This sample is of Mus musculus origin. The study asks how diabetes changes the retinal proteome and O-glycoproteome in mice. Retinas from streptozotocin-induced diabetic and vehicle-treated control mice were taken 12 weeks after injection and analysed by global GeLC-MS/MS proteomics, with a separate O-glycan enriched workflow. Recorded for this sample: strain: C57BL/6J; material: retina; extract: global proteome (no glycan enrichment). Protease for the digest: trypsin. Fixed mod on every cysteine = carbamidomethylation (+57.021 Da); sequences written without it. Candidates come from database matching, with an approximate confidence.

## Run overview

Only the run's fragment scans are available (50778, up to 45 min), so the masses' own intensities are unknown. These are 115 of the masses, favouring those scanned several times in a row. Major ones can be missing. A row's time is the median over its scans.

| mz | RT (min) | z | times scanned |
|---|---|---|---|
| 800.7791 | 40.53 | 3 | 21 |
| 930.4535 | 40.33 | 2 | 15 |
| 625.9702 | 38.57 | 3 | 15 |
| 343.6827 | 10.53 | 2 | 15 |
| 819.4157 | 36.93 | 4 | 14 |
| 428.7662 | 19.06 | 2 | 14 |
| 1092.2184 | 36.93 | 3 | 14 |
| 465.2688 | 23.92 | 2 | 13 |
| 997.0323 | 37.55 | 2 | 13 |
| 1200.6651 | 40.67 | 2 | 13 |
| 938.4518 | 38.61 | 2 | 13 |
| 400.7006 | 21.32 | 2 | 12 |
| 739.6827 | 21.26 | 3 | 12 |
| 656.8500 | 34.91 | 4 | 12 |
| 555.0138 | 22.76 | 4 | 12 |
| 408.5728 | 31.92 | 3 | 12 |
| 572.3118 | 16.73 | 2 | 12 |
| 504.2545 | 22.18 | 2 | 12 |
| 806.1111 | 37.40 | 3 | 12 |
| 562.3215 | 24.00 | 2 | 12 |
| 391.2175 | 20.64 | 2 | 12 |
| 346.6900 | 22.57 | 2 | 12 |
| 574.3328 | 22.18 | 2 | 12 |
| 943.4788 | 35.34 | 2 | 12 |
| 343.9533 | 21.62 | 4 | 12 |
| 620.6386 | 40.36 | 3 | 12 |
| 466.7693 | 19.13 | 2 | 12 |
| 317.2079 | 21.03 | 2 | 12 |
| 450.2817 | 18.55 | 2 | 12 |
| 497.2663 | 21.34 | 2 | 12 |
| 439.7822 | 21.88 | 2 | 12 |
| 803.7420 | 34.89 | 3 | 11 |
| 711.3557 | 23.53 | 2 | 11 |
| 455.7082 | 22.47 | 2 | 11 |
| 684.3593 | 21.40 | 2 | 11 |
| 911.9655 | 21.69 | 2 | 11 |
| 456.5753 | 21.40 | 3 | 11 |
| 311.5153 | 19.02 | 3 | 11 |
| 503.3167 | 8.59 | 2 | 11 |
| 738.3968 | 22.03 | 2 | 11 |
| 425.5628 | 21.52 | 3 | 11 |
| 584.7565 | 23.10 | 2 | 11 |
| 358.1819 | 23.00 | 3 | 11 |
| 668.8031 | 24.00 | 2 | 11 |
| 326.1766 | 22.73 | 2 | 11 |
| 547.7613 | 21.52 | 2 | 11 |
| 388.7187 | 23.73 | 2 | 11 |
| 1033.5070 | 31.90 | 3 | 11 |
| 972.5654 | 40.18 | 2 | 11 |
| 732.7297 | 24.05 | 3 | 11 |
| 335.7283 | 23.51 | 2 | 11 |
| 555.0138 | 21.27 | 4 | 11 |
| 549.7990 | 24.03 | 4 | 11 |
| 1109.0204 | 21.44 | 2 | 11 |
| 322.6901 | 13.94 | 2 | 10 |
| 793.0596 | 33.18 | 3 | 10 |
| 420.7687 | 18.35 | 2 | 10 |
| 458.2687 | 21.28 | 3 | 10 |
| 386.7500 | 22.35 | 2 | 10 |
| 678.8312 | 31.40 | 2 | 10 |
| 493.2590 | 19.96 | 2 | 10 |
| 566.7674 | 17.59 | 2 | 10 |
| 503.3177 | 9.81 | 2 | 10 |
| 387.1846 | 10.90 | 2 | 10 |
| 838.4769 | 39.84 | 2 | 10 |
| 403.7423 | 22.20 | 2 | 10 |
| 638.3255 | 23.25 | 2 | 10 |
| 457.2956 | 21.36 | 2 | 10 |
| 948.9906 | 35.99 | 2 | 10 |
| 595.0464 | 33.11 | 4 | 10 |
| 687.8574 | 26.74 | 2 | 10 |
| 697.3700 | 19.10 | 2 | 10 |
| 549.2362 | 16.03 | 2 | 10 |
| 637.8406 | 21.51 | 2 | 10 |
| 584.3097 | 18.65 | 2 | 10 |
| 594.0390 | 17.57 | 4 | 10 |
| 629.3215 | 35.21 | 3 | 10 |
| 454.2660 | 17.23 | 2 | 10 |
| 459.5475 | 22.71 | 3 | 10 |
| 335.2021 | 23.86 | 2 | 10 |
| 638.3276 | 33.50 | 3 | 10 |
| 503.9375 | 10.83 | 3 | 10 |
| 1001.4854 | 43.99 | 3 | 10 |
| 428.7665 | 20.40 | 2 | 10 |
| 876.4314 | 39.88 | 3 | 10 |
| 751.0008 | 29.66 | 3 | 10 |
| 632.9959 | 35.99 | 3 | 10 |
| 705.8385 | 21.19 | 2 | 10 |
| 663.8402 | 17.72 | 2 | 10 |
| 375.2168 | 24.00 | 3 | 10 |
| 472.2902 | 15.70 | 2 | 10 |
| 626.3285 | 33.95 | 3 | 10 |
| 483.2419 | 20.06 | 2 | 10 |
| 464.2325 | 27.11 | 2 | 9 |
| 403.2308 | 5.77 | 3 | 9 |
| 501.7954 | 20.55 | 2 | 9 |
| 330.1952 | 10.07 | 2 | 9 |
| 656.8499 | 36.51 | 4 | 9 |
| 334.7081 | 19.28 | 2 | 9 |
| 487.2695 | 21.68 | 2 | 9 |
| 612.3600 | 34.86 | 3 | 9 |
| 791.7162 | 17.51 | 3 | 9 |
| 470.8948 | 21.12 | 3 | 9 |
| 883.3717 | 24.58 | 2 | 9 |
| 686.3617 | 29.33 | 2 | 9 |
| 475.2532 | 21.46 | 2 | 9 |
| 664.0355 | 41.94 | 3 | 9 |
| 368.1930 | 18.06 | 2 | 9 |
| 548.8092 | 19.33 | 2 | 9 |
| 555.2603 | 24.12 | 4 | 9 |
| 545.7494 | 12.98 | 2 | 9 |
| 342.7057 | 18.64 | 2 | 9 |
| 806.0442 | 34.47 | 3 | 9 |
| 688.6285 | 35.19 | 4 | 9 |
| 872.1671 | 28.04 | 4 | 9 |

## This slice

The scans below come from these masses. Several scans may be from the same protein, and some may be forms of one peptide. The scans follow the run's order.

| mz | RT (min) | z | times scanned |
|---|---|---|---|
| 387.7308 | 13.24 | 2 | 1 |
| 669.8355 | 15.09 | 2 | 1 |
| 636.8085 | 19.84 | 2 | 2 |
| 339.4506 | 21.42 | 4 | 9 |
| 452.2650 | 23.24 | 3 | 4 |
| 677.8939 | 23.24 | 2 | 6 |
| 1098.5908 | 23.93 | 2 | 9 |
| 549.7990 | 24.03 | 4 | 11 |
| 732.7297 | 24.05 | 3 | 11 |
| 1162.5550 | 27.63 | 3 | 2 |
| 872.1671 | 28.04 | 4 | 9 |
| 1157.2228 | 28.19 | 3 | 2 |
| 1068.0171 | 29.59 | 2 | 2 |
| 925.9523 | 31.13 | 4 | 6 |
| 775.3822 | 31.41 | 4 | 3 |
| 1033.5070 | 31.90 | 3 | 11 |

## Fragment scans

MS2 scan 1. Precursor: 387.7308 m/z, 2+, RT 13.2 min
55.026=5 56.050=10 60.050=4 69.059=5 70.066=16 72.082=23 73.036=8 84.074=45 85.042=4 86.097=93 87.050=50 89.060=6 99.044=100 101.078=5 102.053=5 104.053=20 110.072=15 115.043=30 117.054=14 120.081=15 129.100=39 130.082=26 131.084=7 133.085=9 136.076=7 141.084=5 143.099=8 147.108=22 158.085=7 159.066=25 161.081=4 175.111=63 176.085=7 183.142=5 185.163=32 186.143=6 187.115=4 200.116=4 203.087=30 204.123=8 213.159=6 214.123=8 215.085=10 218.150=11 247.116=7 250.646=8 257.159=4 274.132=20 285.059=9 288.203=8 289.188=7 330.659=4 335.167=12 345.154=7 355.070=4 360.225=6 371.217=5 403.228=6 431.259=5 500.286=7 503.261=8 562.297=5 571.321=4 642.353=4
Annotation: y2 = 218.150 | y3 = 289.188 | y4 = 360.225 | y5 = 431.259 | y6 = 562.297 | b2 = 213.159 | a2 = 185.163 | V immonium = 72.082 | L/I immonium = 86.097 | M immonium = 104.053
Candidate sequences:
  IVMAAAAK, 0.99
Protein: Aldehyde dehydrogenase, dimeric NADP-preferring (Aldh3a1, P47739) (or a close relative)

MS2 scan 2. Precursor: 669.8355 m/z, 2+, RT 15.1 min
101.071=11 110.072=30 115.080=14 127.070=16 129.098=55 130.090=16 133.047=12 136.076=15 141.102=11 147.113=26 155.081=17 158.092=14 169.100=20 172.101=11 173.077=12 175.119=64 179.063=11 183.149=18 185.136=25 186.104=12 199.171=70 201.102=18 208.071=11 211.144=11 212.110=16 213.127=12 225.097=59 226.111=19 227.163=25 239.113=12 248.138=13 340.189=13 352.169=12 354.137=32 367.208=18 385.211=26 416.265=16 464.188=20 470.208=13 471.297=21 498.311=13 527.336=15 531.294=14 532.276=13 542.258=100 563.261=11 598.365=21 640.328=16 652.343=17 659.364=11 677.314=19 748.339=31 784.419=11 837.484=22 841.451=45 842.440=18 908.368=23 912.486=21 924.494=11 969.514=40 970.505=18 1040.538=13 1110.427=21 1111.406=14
Annotation: y1 = 175.119 | y5 = 527.336 | y6 = 598.365 | y8 = 784.419 | y9 = 841.451 | y10 = 912.486 | y11 = 969.514 | y12 = 1040.538 | y1-NH3 = 158.092
Candidate sequences:
  GSGPAGAGGEAPAALR, 0.90

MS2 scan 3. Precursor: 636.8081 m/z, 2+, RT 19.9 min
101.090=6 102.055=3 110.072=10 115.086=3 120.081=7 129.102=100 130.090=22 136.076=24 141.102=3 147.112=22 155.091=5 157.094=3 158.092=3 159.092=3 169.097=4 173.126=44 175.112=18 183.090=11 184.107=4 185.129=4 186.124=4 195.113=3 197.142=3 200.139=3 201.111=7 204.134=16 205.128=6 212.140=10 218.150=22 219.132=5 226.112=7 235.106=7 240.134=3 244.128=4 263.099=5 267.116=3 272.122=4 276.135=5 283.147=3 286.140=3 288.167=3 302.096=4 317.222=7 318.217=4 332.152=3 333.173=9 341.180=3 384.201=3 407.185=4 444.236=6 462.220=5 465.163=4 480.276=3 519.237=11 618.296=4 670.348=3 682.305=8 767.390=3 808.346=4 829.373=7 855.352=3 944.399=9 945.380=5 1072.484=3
Annotation: y1 = 147.112 | y2 = 218.150 | y3 = 333.173 | y4 = 462.220 | y5 = 519.237 | y6 = 682.305 | y7 = 829.373 | y8 = 944.399 | y9 = 1072.484 | y1-H2O = 129.102 | y2-H2O = 200.139 | a2 = 173.126 | internal GED = 302.096 | internal YGED = 465.163 | E immonium = 102.055 | F immonium = 120.081 | Y immonium = 136.076
Candidate sequences:
  SLKDFYGEDAK, 0.99
Protein: Aldehyde dehydrogenase, dimeric NADP-preferring (Aldh3a1, P47739)

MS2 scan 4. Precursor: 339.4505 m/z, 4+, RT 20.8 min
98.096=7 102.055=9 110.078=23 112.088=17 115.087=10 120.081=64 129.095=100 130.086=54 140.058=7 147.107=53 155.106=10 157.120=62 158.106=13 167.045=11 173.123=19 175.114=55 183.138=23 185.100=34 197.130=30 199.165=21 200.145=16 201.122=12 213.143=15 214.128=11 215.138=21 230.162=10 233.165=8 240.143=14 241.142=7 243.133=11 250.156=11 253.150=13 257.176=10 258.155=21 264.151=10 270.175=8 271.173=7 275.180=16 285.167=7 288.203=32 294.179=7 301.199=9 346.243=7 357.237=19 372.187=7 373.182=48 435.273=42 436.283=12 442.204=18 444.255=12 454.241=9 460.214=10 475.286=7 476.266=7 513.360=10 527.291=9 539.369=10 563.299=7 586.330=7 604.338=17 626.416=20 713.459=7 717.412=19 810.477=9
Annotation: y4 = 513.360 | y4²⁺ = 257.176 | y6 = 713.459 | y6²⁺ = 357.237 | b2 = 258.155 | b3 = 373.182 | b4 = 460.214 | y1-NH3 = 130.086 | b2-H2O = 240.143 | b4-H2O = 442.204 | a2 = 230.162 | R-NH3 immonium = 112.088
Candidate sequences:
  RTDSLS(-h2o)SLRPIK, 0.35
Protein: Beta-crystallin B2 (Crybb2, P62696), if the peptide is right

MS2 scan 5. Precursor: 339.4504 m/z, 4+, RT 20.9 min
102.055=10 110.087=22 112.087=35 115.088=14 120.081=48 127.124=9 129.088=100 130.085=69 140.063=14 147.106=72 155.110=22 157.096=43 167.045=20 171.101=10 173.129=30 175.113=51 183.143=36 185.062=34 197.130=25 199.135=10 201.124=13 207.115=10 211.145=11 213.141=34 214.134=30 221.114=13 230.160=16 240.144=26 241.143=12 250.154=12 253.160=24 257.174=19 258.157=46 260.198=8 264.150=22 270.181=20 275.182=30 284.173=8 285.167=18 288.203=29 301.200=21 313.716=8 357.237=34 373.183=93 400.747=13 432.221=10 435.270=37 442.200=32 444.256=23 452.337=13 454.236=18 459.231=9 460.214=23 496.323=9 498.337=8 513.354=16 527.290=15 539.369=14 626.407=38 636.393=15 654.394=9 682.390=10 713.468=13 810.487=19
Annotation: y2 = 260.198 | y4 = 513.354 | y5²⁺ = 313.716 | y6 = 713.468 | y6²⁺ = 357.237 | b2 = 258.157 | b3 = 373.183 | b4 = 460.214 | y1-NH3 = 130.085 | y4-NH3 = 496.323 | b2-H2O = 240.144 | b4-H2O = 442.200 | a2 = 230.160 | a4 = 432.221 | R-NH3 immonium = 112.087
Candidate sequences:
  RTDSLS(-h2o)SLRPIK, 0.60
  RTDS(-h2o)LSSLRPIK, 0.20
Protein: Beta-crystallin B2 (Crybb2, P62696), if the peptide is right

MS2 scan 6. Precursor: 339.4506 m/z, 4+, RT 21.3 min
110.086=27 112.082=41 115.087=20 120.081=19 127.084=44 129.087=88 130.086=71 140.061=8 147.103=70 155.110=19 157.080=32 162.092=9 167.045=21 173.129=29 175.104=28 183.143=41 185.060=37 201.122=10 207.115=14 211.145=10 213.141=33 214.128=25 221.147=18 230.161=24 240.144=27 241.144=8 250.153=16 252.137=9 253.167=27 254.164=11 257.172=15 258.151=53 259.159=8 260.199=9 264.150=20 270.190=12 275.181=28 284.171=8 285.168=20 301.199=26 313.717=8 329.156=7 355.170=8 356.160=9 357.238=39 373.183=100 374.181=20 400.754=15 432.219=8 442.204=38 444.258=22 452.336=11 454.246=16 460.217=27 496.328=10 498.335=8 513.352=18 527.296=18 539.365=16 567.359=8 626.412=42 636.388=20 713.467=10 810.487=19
Annotation: no assignments
Candidate sequences: unassigned

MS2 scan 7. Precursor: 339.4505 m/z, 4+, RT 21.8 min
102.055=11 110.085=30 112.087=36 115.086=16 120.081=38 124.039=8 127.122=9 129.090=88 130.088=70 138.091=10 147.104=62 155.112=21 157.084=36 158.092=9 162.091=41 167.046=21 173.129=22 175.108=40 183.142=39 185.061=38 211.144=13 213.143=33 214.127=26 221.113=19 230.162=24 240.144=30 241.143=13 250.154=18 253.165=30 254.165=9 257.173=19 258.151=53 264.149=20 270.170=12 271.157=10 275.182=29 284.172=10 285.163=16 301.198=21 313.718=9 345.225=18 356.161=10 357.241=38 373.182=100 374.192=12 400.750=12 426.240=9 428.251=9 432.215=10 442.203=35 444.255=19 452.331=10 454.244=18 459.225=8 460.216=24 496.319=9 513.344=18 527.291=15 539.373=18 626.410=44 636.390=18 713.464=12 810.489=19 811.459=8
Annotation: no assignments
Candidate sequences: no peptide assigned

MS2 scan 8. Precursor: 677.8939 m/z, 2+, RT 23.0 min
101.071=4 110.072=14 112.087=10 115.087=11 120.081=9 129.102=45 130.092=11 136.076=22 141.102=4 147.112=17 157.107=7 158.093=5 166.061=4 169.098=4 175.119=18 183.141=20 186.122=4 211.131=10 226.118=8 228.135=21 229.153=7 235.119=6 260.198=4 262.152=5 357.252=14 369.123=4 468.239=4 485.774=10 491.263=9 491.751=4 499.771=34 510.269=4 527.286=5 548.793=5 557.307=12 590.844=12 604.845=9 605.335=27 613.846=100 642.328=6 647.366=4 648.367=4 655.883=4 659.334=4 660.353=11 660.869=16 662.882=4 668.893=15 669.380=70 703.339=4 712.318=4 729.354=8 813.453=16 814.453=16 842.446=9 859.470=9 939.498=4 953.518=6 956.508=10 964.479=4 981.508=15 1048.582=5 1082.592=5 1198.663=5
Annotation: y1 = 147.112 | y2 = 260.198 | y3 = 357.252 | y11 = 1198.663 | b6 = 642.328 | b7 = 729.354 | b8 = 842.446 | b9²⁺ = 499.771 | b11²⁺ = 604.845 | y1-H2O = 129.102 | y11-H2O²⁺ = 590.844 | b7-NH3 = 712.318 | b9-NH3 = 981.508 | b9-NH3²⁺ = 491.263 | precursor-H2O²⁺ = 668.893 | precursor-NH3²⁺ = 669.380 | R-NH3 immonium = 112.087
Candidate sequences:
  RTD(-h2o)SLSSLRPIK, 0.30
  RTDSLS(-h2o)SLRPIK, 0.20
  RT(-h2o)DSLSSLRPIK, 0.15
  RTDS(-h2o)LSSLRPIK, 0.10
Protein: Beta-crystallin B2 (Crybb2, P62696), if the peptide is right

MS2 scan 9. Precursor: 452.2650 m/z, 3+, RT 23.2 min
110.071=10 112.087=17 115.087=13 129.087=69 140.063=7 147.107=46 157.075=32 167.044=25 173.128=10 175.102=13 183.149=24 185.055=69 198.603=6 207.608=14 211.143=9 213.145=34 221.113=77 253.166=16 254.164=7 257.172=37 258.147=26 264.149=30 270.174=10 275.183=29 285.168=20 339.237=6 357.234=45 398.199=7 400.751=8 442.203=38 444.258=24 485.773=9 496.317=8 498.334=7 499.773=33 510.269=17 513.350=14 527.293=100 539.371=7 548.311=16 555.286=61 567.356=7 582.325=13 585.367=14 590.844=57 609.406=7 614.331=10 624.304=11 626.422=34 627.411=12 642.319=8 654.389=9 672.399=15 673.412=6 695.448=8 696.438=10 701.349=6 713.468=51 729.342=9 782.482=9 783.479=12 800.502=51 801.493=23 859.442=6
Annotation: y4 = 513.350 | y5 = 626.422 | y6 = 713.468 | y6²⁺ = 357.234 | y7 = 800.502 | y7²⁺ = 400.751 | b4 = 442.203 | b5 = 555.286 | b6 = 642.319 | b7 = 729.342 | b9²⁺ = 499.773 | y3-H2O = 339.237 | y4-NH3 = 496.317 | y5-NH3 = 609.406 | y6-H2O = 695.448 | y6-NH3 = 696.438 | y7-H2O = 782.482 | y7-NH3 = 783.479 | y11-H2O²⁺ = 590.844 | b6-H2O = 624.304 | a5 = 527.293 | internal SSLR = 444.258 | R-NH3 immonium = 112.087
Candidate sequences:
  RTD(-h2o)SLSSLRPIK, 0.45
  RT(-h2o)DSLSSLRPIK, 0.25
  RTDS(-h2o)LSSLRPIK, 0.15
Protein: Beta-crystallin B2 (Crybb2, P62696)

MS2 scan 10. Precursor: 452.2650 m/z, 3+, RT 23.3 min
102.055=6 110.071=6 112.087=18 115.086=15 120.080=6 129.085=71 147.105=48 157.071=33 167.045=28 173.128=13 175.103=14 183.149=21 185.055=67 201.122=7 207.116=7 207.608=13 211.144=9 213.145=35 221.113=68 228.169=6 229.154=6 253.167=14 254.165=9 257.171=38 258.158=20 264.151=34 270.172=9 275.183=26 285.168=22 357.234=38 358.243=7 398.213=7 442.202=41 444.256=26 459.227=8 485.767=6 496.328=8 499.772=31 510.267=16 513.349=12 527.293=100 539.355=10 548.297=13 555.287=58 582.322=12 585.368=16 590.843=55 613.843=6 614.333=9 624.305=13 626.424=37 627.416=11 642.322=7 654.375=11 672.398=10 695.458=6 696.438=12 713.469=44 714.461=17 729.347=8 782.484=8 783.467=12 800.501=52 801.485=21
Annotation: y4 = 513.349 | y5 = 626.424 | y6 = 713.469 | y6²⁺ = 357.234 | y7 = 800.501 | b2 = 258.158 | b4 = 442.202 | b5 = 555.287 | b6 = 642.322 | b7 = 729.347 | b9²⁺ = 499.772 | b10²⁺ = 548.297 | y4-NH3 = 496.328 | y6-H2O = 695.458 | y6-NH3 = 696.438 | y7-H2O = 782.484 | y7-NH3 = 783.467 | y11-H2O²⁺ = 590.843 | b6-H2O = 624.305 | a5 = 527.293 | internal SSLR = 444.256 | R-NH3 immonium = 112.087
Candidate sequences:
  RTD(-h2o)SLSSLRPIK, 0.55
  RTDS(-h2o)LSSLRPIK, 0.20
  RT(-h2o)DSLSSLRPIK, 0.10
Protein: Beta-crystallin B2 (Crybb2, P62696)

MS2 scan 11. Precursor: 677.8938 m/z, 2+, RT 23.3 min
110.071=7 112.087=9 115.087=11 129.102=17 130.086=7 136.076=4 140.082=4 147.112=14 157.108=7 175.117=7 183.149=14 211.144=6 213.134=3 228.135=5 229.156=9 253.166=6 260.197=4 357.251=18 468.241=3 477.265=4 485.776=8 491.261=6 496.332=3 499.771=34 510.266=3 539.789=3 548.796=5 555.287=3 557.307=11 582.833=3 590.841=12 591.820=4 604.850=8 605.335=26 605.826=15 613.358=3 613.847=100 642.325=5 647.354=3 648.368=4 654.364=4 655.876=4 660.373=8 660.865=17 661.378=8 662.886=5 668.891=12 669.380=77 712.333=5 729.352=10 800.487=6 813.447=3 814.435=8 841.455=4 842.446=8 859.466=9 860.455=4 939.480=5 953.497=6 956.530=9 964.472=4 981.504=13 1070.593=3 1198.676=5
Annotation: y1 = 147.112 | y2 = 260.197 | y3 = 357.251 | y7 = 800.487 | y11 = 1198.676 | b5 = 555.287 | b6 = 642.325 | b7 = 729.352 | b8 = 842.446 | b9²⁺ = 499.771 | b11²⁺ = 604.850 | y1-H2O = 129.102 | y1-NH3 = 130.086 | y4-NH3 = 496.332 | y11-H2O²⁺ = 590.841 | b7-NH3 = 712.333 | b9-NH3 = 981.504 | b9-NH3²⁺ = 491.261 | b10-NH3²⁺ = 539.789 | a8 = 814.435 | precursor-H2O²⁺ = 668.891 | precursor-NH3²⁺ = 669.380 | R-NH3 immonium = 112.087
Candidate sequences:
  RTD(-h2o)SLSSLRPIK, 0.45
  RT(-h2o)DSLSSLRPIK, 0.25
  RTDS(-h2o)LSSLRPIK, 0.15
Protein: Beta-crystallin B2 (Crybb2, P62696)

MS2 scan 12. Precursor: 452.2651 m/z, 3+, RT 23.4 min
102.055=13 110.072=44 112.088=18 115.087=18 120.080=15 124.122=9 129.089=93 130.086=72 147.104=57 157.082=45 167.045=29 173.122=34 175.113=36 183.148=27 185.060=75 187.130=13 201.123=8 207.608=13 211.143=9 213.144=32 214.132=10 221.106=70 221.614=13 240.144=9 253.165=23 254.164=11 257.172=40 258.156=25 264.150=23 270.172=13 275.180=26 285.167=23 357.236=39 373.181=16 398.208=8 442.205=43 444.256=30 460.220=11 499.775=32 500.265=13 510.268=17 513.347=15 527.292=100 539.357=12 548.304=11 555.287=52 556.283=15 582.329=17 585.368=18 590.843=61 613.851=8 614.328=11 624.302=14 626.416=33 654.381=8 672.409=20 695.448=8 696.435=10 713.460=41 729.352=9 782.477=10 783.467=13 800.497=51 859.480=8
Annotation: y4 = 513.347 | y6 = 713.460 | y6²⁺ = 357.236 | y7 = 800.497 | b2 = 258.156 | b3 = 373.181 | b4 = 442.205 | b5 = 555.287 | b7 = 729.352 | b9²⁺ = 499.775 | b10²⁺ = 548.304 | y1-NH3 = 130.086 | y6-H2O = 695.448 | y6-NH3 = 696.435 | y7-H2O = 782.477 | y7-NH3 = 783.467 | y11-H2O²⁺ = 590.843 | b2-H2O = 240.144 | b6-H2O = 624.302 | a5 = 527.292 | internal SSLR = 444.256 | R-NH3 immonium = 112.088
Candidate sequences:
  RTDS(-h2o)LSSLRPIK, 0.70
  RTD(-h2o)SLSSLRPIK, 0.15
Protein: Beta-crystallin B2 (Crybb2, P62696)

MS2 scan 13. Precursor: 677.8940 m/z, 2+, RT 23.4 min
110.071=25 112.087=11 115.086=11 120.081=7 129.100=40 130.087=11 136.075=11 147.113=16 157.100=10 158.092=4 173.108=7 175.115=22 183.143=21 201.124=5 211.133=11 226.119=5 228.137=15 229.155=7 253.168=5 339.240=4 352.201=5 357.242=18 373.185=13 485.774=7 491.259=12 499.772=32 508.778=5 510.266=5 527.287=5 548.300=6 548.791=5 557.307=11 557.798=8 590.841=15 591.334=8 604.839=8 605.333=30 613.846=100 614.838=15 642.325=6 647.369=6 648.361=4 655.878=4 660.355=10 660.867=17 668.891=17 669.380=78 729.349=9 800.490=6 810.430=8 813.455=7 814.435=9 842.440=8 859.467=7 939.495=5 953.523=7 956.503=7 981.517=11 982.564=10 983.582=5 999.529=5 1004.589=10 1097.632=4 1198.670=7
Annotation: no assignments
Candidate sequences: unidentified

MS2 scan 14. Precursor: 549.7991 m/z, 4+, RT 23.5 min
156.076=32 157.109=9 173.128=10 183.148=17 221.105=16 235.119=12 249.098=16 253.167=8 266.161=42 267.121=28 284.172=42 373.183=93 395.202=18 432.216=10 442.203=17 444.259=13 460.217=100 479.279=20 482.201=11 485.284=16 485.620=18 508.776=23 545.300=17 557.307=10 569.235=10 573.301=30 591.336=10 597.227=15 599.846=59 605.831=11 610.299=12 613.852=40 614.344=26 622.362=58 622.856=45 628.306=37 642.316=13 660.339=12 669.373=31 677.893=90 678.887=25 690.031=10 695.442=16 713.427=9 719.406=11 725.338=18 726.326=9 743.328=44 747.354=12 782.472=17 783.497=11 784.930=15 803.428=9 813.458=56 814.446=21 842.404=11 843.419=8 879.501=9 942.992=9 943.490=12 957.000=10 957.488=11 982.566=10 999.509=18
Annotation: y2 = 284.172 | y5 = 628.306 | y6 = 743.328 | y7 = 842.404 | b3 = 373.183 | b4 = 460.217 | b5 = 573.301 | b6 = 660.339 | b7 = 747.354 | b9²⁺ = 508.776 | b10²⁺ = 557.307 | b11²⁺ = 613.852 | b12²⁺ = 677.893 | b13³⁺ = 485.284 | b14²⁺ = 784.930 | b17²⁺ = 957.000 | y2-H2O = 266.161 | y3-H2O = 395.202 | y5-H2O = 610.299 | y14-H2O²⁺ = 803.428 | b4-H2O = 442.203 | b6-H2O = 642.316 | b8-NH3 = 843.419 | b9-NH3 = 999.509 | b12-NH3²⁺ = 669.373 | precursor-H2O⁴⁺ = 545.300 | internal SSLR = 444.259 | internal SQEH = 482.201 | b13³⁺ 13C = 485.620
Candidate sequences:
  RTDSLSSLRPIKVDSQEHK, 0.99
Protein: Beta-crystallin B2 (Crybb2, P62696)

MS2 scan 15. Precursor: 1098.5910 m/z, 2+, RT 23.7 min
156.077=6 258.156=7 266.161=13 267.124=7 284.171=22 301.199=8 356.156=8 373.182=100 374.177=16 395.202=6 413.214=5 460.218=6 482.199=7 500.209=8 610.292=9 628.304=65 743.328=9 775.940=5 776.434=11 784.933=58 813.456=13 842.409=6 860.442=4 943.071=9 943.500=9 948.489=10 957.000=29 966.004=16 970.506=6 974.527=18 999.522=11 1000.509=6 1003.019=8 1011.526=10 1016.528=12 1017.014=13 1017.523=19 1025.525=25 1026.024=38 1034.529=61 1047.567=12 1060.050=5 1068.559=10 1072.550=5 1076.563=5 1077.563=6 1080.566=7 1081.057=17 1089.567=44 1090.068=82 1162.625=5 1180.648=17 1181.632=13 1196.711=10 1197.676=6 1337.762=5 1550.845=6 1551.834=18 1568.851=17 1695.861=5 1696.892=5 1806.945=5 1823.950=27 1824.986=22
The same neutral mass as scan 14, at another charge and at about the same time. Recurring here: that scan's b3, b4, b14²⁺, b17²⁺, y2, y5, y6 and y7.
Annotation: y2 = 284.171 | y3 = 413.214 | y5 = 628.304 | y6 = 743.328 | y7 = 842.409 | y8 = 970.506 | y10 = 1180.648 | b2 = 258.156 | b3 = 373.182 | b4 = 460.218 | b8 = 860.442 | b9 = 1016.528 | b14 = 1568.851 | b14²⁺ = 784.933 | b17²⁺ = 957.000 | b18²⁺ = 1025.525 | y2-H2O = 266.161 | y3-H2O = 395.202 | y5-H2O = 610.292 | y10-H2O = 1162.625 | y16-NH3 = 1806.945 | y18-H2O²⁺ = 1011.526 | b3-NH3 = 356.156 | b9-NH3 = 999.522 | b12-NH3 = 1337.762 | b14-H2O = 1550.845 | b14-NH3 = 1551.834 | b14-H2O²⁺ = 775.940 | b14-NH3²⁺ = 776.434 | b17-NH3²⁺ = 948.489 | b18-NH3²⁺ = 1017.014 | precursor-H2O²⁺ = 1089.567 | precursor-NH3²⁺ = 1090.068 | internal SQEH = 482.199 | b18-NH3²⁺ 13C = 1017.523 | b18²⁺ 13C = 1026.024
Candidate sequences:
  RTDSLSSLRPIKVDSQEHK, 0.99
Protein: Beta-crystallin B2 (Crybb2, P62696)

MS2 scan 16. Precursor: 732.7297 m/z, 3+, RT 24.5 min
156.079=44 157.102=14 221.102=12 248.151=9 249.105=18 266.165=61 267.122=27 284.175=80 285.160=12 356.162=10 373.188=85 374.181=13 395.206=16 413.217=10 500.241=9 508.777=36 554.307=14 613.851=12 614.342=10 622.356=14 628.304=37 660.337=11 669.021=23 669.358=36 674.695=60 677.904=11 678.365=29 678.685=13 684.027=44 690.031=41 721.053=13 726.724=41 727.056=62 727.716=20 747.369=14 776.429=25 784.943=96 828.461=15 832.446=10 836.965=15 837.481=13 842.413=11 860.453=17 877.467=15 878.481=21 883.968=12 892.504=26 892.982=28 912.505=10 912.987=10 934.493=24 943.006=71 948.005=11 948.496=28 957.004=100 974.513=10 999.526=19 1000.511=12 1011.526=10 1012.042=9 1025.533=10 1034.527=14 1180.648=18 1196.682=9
Same neutral mass as scan 14, in a different charge state. The peaks in common include scan 14's b9²⁺, b11²⁺, b12²⁺, b14²⁺, b17²⁺, y2, y5 and y7.
Annotation: y2 = 284.175 | y3 = 413.217 | y5 = 628.304 | y7 = 842.413 | y10 = 1180.648 | y16²⁺ = 912.505 | b3 = 373.188 | b6 = 660.337 | b7 = 747.369 | b7²⁺ = 374.181 | b8 = 860.453 | b9²⁺ = 508.777 | b11²⁺ = 613.851 | b12²⁺ = 677.904 | b14²⁺ = 784.943 | b15²⁺ = 828.461 | b16²⁺ = 892.504 | b17²⁺ = 957.004 | b18²⁺ = 1025.533 | y2-H2O = 266.165 | y3-H2O = 395.206 | y18-H2O²⁺ = 1011.526 | y18-NH3²⁺ = 1012.042 | b3-NH3 = 356.162 | b9-NH3 = 999.526 | b14-NH3²⁺ = 776.429 | b16-NH3²⁺ = 883.968 | b17-H2O²⁺ = 948.005 | b17-NH3²⁺ = 948.496 | precursor-H2O³⁺ = 726.724 | precursor-NH3³⁺ = 727.056
Candidate sequences:
  RTDSLSSLRPIKVDSQEHK, 0.99
Protein: Beta-crystallin B2 (Crybb2, P62696)

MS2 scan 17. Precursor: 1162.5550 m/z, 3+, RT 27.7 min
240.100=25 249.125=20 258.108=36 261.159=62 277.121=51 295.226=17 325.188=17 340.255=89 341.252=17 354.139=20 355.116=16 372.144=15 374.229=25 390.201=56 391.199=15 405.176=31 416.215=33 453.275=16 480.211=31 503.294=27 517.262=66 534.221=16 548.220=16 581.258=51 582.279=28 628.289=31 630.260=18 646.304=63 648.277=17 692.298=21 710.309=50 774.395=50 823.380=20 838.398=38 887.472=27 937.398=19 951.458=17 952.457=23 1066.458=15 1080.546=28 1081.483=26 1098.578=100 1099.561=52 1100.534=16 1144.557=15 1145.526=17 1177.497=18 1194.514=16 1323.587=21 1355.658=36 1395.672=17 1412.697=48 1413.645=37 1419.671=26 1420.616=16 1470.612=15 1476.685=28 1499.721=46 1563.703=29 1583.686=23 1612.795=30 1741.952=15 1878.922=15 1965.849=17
Annotation: y4 = 480.211 | y5 = 581.258 | y6 = 710.309 | y7 = 838.398 | y12 = 1419.671 | y13 = 1476.685 | y14 = 1563.703 | b3 = 340.255 | y3-H2O = 405.176 | y4-CH4SO = 416.215 | y5-CH4SO = 517.262 | y6-CH4SO = 646.304 | y6-H2O = 692.298 | y7-CH4SO = 774.395 | y10-CH4SO = 1098.578 | y10-H2O = 1144.557 | y12-CH4SO = 1355.658 | y14-CH4SO = 1499.721 | y15-CH4SO = 1612.795 | internal PNL = 325.188 | internal SHE = 354.139 | internal IFE = 390.201 | internal FEQE = 534.221
Candidate sequences:
  IIIFEQENFQGHSHELSGPCPNLKETGM(ox)EK, 0.90
Protein: Beta-crystallin B2 (Crybb2, P62696)

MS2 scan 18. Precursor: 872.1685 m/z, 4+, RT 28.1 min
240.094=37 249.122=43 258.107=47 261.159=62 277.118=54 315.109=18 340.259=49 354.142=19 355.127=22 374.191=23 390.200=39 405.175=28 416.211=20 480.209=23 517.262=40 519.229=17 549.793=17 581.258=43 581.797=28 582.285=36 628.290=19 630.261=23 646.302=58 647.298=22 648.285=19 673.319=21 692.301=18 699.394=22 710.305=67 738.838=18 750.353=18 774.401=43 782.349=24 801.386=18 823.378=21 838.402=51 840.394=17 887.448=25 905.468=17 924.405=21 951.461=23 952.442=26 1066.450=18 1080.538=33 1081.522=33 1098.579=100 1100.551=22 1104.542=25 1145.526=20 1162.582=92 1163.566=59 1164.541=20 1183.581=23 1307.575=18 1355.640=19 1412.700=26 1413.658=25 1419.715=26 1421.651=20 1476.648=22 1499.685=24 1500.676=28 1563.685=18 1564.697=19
The same neutral mass as scan 17, at another charge and at about the same time. Shared peaks include that scan's b3, y4, y5, y6, y7 and y14.
Annotation: y4 = 480.209 | y5 = 581.258 | y6 = 710.305 | y7 = 838.402 | y10 = 1162.582 | y10²⁺ = 581.797 | y13²⁺ = 738.838 | y14 = 1563.685 | y14²⁺ = 782.349 | b3 = 340.259 | y3-H2O = 405.175 | y4-CH4SO = 416.211 | y5-CH4SO = 517.262 | y6-CH4SO = 646.302 | y6-H2O = 692.301 | y7-CH4SO = 774.401 | y10-CH4SO = 1098.579 | y10-CH4SO²⁺ = 549.793 | y27-H2O²⁺ = 1564.697 | internal GPC = 315.109 | internal SHE = 354.142 | internal IFE = 390.200
Candidate sequences:
  IIIFEQENFQGHSHELSGPCPNLKETGM(ox)EK, 0.90
Protein: Beta-crystallin B2 (Crybb2, P62696)

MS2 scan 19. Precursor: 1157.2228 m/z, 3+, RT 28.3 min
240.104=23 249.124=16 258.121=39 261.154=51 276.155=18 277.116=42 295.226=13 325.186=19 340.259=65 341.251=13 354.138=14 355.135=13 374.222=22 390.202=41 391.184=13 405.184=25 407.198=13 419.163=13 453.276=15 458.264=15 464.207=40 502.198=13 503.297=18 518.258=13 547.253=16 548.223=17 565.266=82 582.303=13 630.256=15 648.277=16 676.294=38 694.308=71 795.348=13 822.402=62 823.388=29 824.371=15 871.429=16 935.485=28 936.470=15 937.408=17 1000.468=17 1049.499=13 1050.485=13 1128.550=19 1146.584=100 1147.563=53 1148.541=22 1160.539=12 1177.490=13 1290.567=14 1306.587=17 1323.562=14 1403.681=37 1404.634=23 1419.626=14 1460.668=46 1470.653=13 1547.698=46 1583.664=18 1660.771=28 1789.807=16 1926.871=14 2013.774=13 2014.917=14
Compared with scan 17, this peptide measures about 16.00 Da lighter. Recurring here: that scan's b3. Moved by the same mass: scan 17's y5 to 565.266, y6 to 694.308, y7 to 822.402, y12 to 1403.681, y13 to 1460.668.
Annotation: y2 = 276.155 | y3 = 407.198 | y5 = 565.266 | y6 = 694.308 | y7 = 822.402 | y8 = 935.485 | y10 = 1146.584 | y11 = 1306.587 | y12 = 1403.681 | y13 = 1460.668 | y14 = 1547.698 | y15 = 1660.771 | y17 = 1926.871 | b3 = 340.259 | y5-H2O = 547.253 | y6-H2O = 676.294 | y10-H2O = 1128.550 | y23-NH3²⁺ = 1290.567 | internal FE-CO = 249.124 | internal FE = 277.116 | internal PNL = 325.186 | internal SHE = 354.138 | internal IFE = 390.202 | internal IFEQ = 518.258
Candidate sequences:
  IIIFEQENFQGHSHELSGPCPNLKETGMEK, 0.90
Protein: Beta-crystallin B2 (Crybb2, P62696)

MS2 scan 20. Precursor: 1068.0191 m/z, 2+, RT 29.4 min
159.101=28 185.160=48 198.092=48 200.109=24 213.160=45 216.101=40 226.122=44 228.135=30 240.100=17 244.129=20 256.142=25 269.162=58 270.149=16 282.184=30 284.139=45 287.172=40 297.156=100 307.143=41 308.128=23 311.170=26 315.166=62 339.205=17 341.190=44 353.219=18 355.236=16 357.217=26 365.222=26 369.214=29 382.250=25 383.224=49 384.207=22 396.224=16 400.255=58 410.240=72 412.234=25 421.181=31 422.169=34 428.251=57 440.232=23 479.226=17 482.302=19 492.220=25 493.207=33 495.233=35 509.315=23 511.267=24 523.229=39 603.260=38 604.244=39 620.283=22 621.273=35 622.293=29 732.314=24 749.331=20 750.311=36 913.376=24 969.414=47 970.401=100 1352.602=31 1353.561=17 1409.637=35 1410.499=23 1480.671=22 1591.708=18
Annotation: y2 = 307.143 | y3 = 422.169 | y4 = 493.207 | y5 = 621.273 | y6 = 750.311 | y7 = 913.376 | y8 = 970.401 | y11 = 1352.602 | y12 = 1409.637 | y13 = 1480.671 | b3 = 216.101 | b4 = 315.166 | b5 = 428.251 | y5-NH3 = 604.244 | y13-NH3²⁺ = 732.314 | y14-NH3 = 1591.708 | b4-H2O = 297.156 | b5-H2O = 410.240 | b6-H2O = 509.315 | a4 = 287.172 | a5 = 400.255 | internal GSV = 244.129 | internal GSVL = 357.217 | internal GPWV = 440.232
Candidate sequences:
  AGSVLVQAGPWVGYEQAN(deam)CK, 0.95
Protein: Beta-crystallin B2 (Crybb2, P62696)

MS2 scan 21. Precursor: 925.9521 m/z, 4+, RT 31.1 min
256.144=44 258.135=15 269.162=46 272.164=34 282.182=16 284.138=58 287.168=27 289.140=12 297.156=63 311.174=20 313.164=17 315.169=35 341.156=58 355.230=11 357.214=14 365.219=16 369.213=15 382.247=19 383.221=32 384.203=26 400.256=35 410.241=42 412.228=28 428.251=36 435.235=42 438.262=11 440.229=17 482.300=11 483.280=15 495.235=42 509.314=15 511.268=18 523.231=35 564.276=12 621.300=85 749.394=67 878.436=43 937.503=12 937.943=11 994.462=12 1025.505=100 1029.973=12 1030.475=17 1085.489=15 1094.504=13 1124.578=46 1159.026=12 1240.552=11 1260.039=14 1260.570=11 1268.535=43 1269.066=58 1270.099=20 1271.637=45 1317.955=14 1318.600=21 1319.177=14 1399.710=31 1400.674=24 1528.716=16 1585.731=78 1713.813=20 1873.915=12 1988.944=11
Annotation: y3 = 435.235 | y4 = 564.276 | y5 = 621.300 | y6 = 749.394 | y7 = 878.436 | y8 = 1025.505 | y9 = 1124.578 | y10 = 1271.637 | y11 = 1399.710 | y12 = 1528.716 | y15 = 1873.915 | y16²⁺ = 994.462 | y17²⁺ = 1029.973 | b4 = 315.169 | b5 = 428.251 | y18-NH3²⁺ = 1085.489 | b4-H2O = 297.156 | b5-H2O = 410.241 | b6-H2O = 509.314 | a5 = 400.256 | internal GSVL = 357.214 | internal GPWV = 440.229 | y17²⁺ 13C = 1030.475
Candidate sequences:
  AGSVLVQAGPWVGYEQANCKGEQFVFEKGEYPR, 0.90
Protein: Beta-crystallin B2 (Crybb2, P62696)

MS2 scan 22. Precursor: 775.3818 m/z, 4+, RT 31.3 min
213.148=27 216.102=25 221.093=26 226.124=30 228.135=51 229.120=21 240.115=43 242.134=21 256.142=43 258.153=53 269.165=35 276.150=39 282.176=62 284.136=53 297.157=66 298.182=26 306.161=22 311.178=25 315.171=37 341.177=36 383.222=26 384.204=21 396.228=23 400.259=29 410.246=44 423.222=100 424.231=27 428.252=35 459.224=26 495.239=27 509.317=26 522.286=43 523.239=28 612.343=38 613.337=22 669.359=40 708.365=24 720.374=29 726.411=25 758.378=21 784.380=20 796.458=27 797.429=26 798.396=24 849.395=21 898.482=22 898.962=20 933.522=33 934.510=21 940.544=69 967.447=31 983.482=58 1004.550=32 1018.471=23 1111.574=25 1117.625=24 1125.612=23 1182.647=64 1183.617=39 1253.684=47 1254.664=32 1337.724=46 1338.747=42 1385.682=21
Compared with scan 21, the neutral mass is about 602.28 Da lighter. Shared peaks include that scan's b4 and b5. Shifted by that mass: that scan's y7 to 276.150 (y2 here), y8 to 423.222 (y3 here), y9 to 522.286 (y4 here), y10 to 669.359 (y5 here), y11 to 797.429 (y6 here).
Annotation: y2 = 276.150 | y3 = 423.222 | y4 = 522.286 | y5 = 669.359 | y6 = 797.429 | y8 = 983.482 | y9 = 1111.574 | y16²⁺ = 967.447 | b4 = 315.171 | b5 = 428.252 | b8 = 726.411 | b4-H2O = 297.157 | b5-H2O = 410.246 | b6-H2O = 509.317
Candidate sequences:
  AGSVLVQAGPWVGYEQANCKGEQFVFEK, 0.90
Protein: Beta-crystallin B2 (Crybb2, P62696)

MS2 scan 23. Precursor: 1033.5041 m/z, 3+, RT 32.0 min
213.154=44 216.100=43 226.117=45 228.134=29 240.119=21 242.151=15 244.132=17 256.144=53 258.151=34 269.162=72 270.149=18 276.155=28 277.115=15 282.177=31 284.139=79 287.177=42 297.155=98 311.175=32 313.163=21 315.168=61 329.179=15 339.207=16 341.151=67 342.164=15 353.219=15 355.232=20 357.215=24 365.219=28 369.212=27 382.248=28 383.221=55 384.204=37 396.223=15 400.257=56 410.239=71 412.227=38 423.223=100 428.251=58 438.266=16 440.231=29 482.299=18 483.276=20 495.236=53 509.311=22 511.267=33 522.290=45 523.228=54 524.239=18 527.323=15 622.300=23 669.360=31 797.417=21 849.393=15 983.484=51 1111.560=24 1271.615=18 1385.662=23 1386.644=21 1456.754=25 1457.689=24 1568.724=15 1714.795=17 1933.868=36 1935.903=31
The same neutral mass as scan 22, at another charge. The peaks in common include that scan's b5, y2, y3, y4, y5, y6, y8 and y9.
Annotation: y2 = 276.155 | y3 = 423.223 | y4 = 522.290 | y5 = 669.360 | y6 = 797.417 | y8 = 983.484 | y9 = 1111.560 | y10 = 1271.615 | y11 = 1385.662 | y16 = 1933.868 | b3 = 216.100 | b4 = 315.168 | b5 = 428.251 | b6 = 527.323 | b4-H2O = 297.155 | b5-H2O = 410.239 | b6-H2O = 509.311 | a5 = 400.257 | internal AGP = 226.117 | internal GSVL = 357.215 | internal GPWV = 440.231
Candidate sequences:
  AGSVLVQAGPWVGYEQANCKGEQFVFEK, 0.99
Protein: Beta-crystallin B2 (Crybb2, P62696)

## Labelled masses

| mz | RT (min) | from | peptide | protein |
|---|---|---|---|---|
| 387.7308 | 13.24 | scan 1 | IVMAAAAK | Aldh3a1 (or a close relative) |
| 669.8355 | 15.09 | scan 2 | GSGPAGAGGEAPAALR | - |
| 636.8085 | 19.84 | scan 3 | SLKDFYGEDAK | Aldh3a1 |
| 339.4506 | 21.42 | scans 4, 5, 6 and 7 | RTDSLS(-h2o)SLRPIK (uncertain) | Crybb2, if the peptide is right |
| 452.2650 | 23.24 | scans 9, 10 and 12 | RTDS(-h2o)LSSLRPIK (site uncertain) | Crybb2 |
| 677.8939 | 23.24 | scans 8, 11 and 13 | RTD(-h2o)SLSSLRPIK (site uncertain) | Crybb2 |
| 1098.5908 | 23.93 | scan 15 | RTDSLSSLRPIKVDSQEHK | Crybb2 |
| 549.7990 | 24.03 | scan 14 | RTDSLSSLRPIKVDSQEHK | Crybb2 |
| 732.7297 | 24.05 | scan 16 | RTDSLSSLRPIKVDSQEHK | Crybb2 |
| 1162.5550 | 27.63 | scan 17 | IIIFEQENFQGHSHELSGPCPNLKETGM(ox)EK | Crybb2 |
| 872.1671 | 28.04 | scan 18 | IIIFEQENFQGHSHELSGPCPNLKETGM(ox)EK | Crybb2 |
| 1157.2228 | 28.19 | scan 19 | IIIFEQENFQGHSHELSGPCPNLKETGMEK | Crybb2 |
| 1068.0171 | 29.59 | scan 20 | AGSVLVQAGPWVGYEQAN(deam)CK | Crybb2 |
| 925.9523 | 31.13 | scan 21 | AGSVLVQAGPWVGYEQANCKGEQFVFEKGEYPR | Crybb2 |
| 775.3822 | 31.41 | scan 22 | AGSVLVQAGPWVGYEQANCKGEQFVFEK | Crybb2 |
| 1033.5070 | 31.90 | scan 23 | AGSVLVQAGPWVGYEQANCKGEQFVFEK | Crybb2 |

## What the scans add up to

- Scans 1 and 3: 2 peptides of Aldehyde dehydrogenase, dimeric NADP-preferring (Aldh3a1, P47739). These scans cover residues 195-202 and 267-277 of its 453 residues. 1 of the peptides could also come from a close relative.
- Scans 9, 10, 11, 12, 14, 15, 16, 17, 18, 19, 20, 21, 22 and 23: 6 peptides of Beta-crystallin B2 (Crybb2, P62696). These scans cover residues 19-81 and 90-108 of its 205 residues. Scans 4, 5 and 8 may belong here too.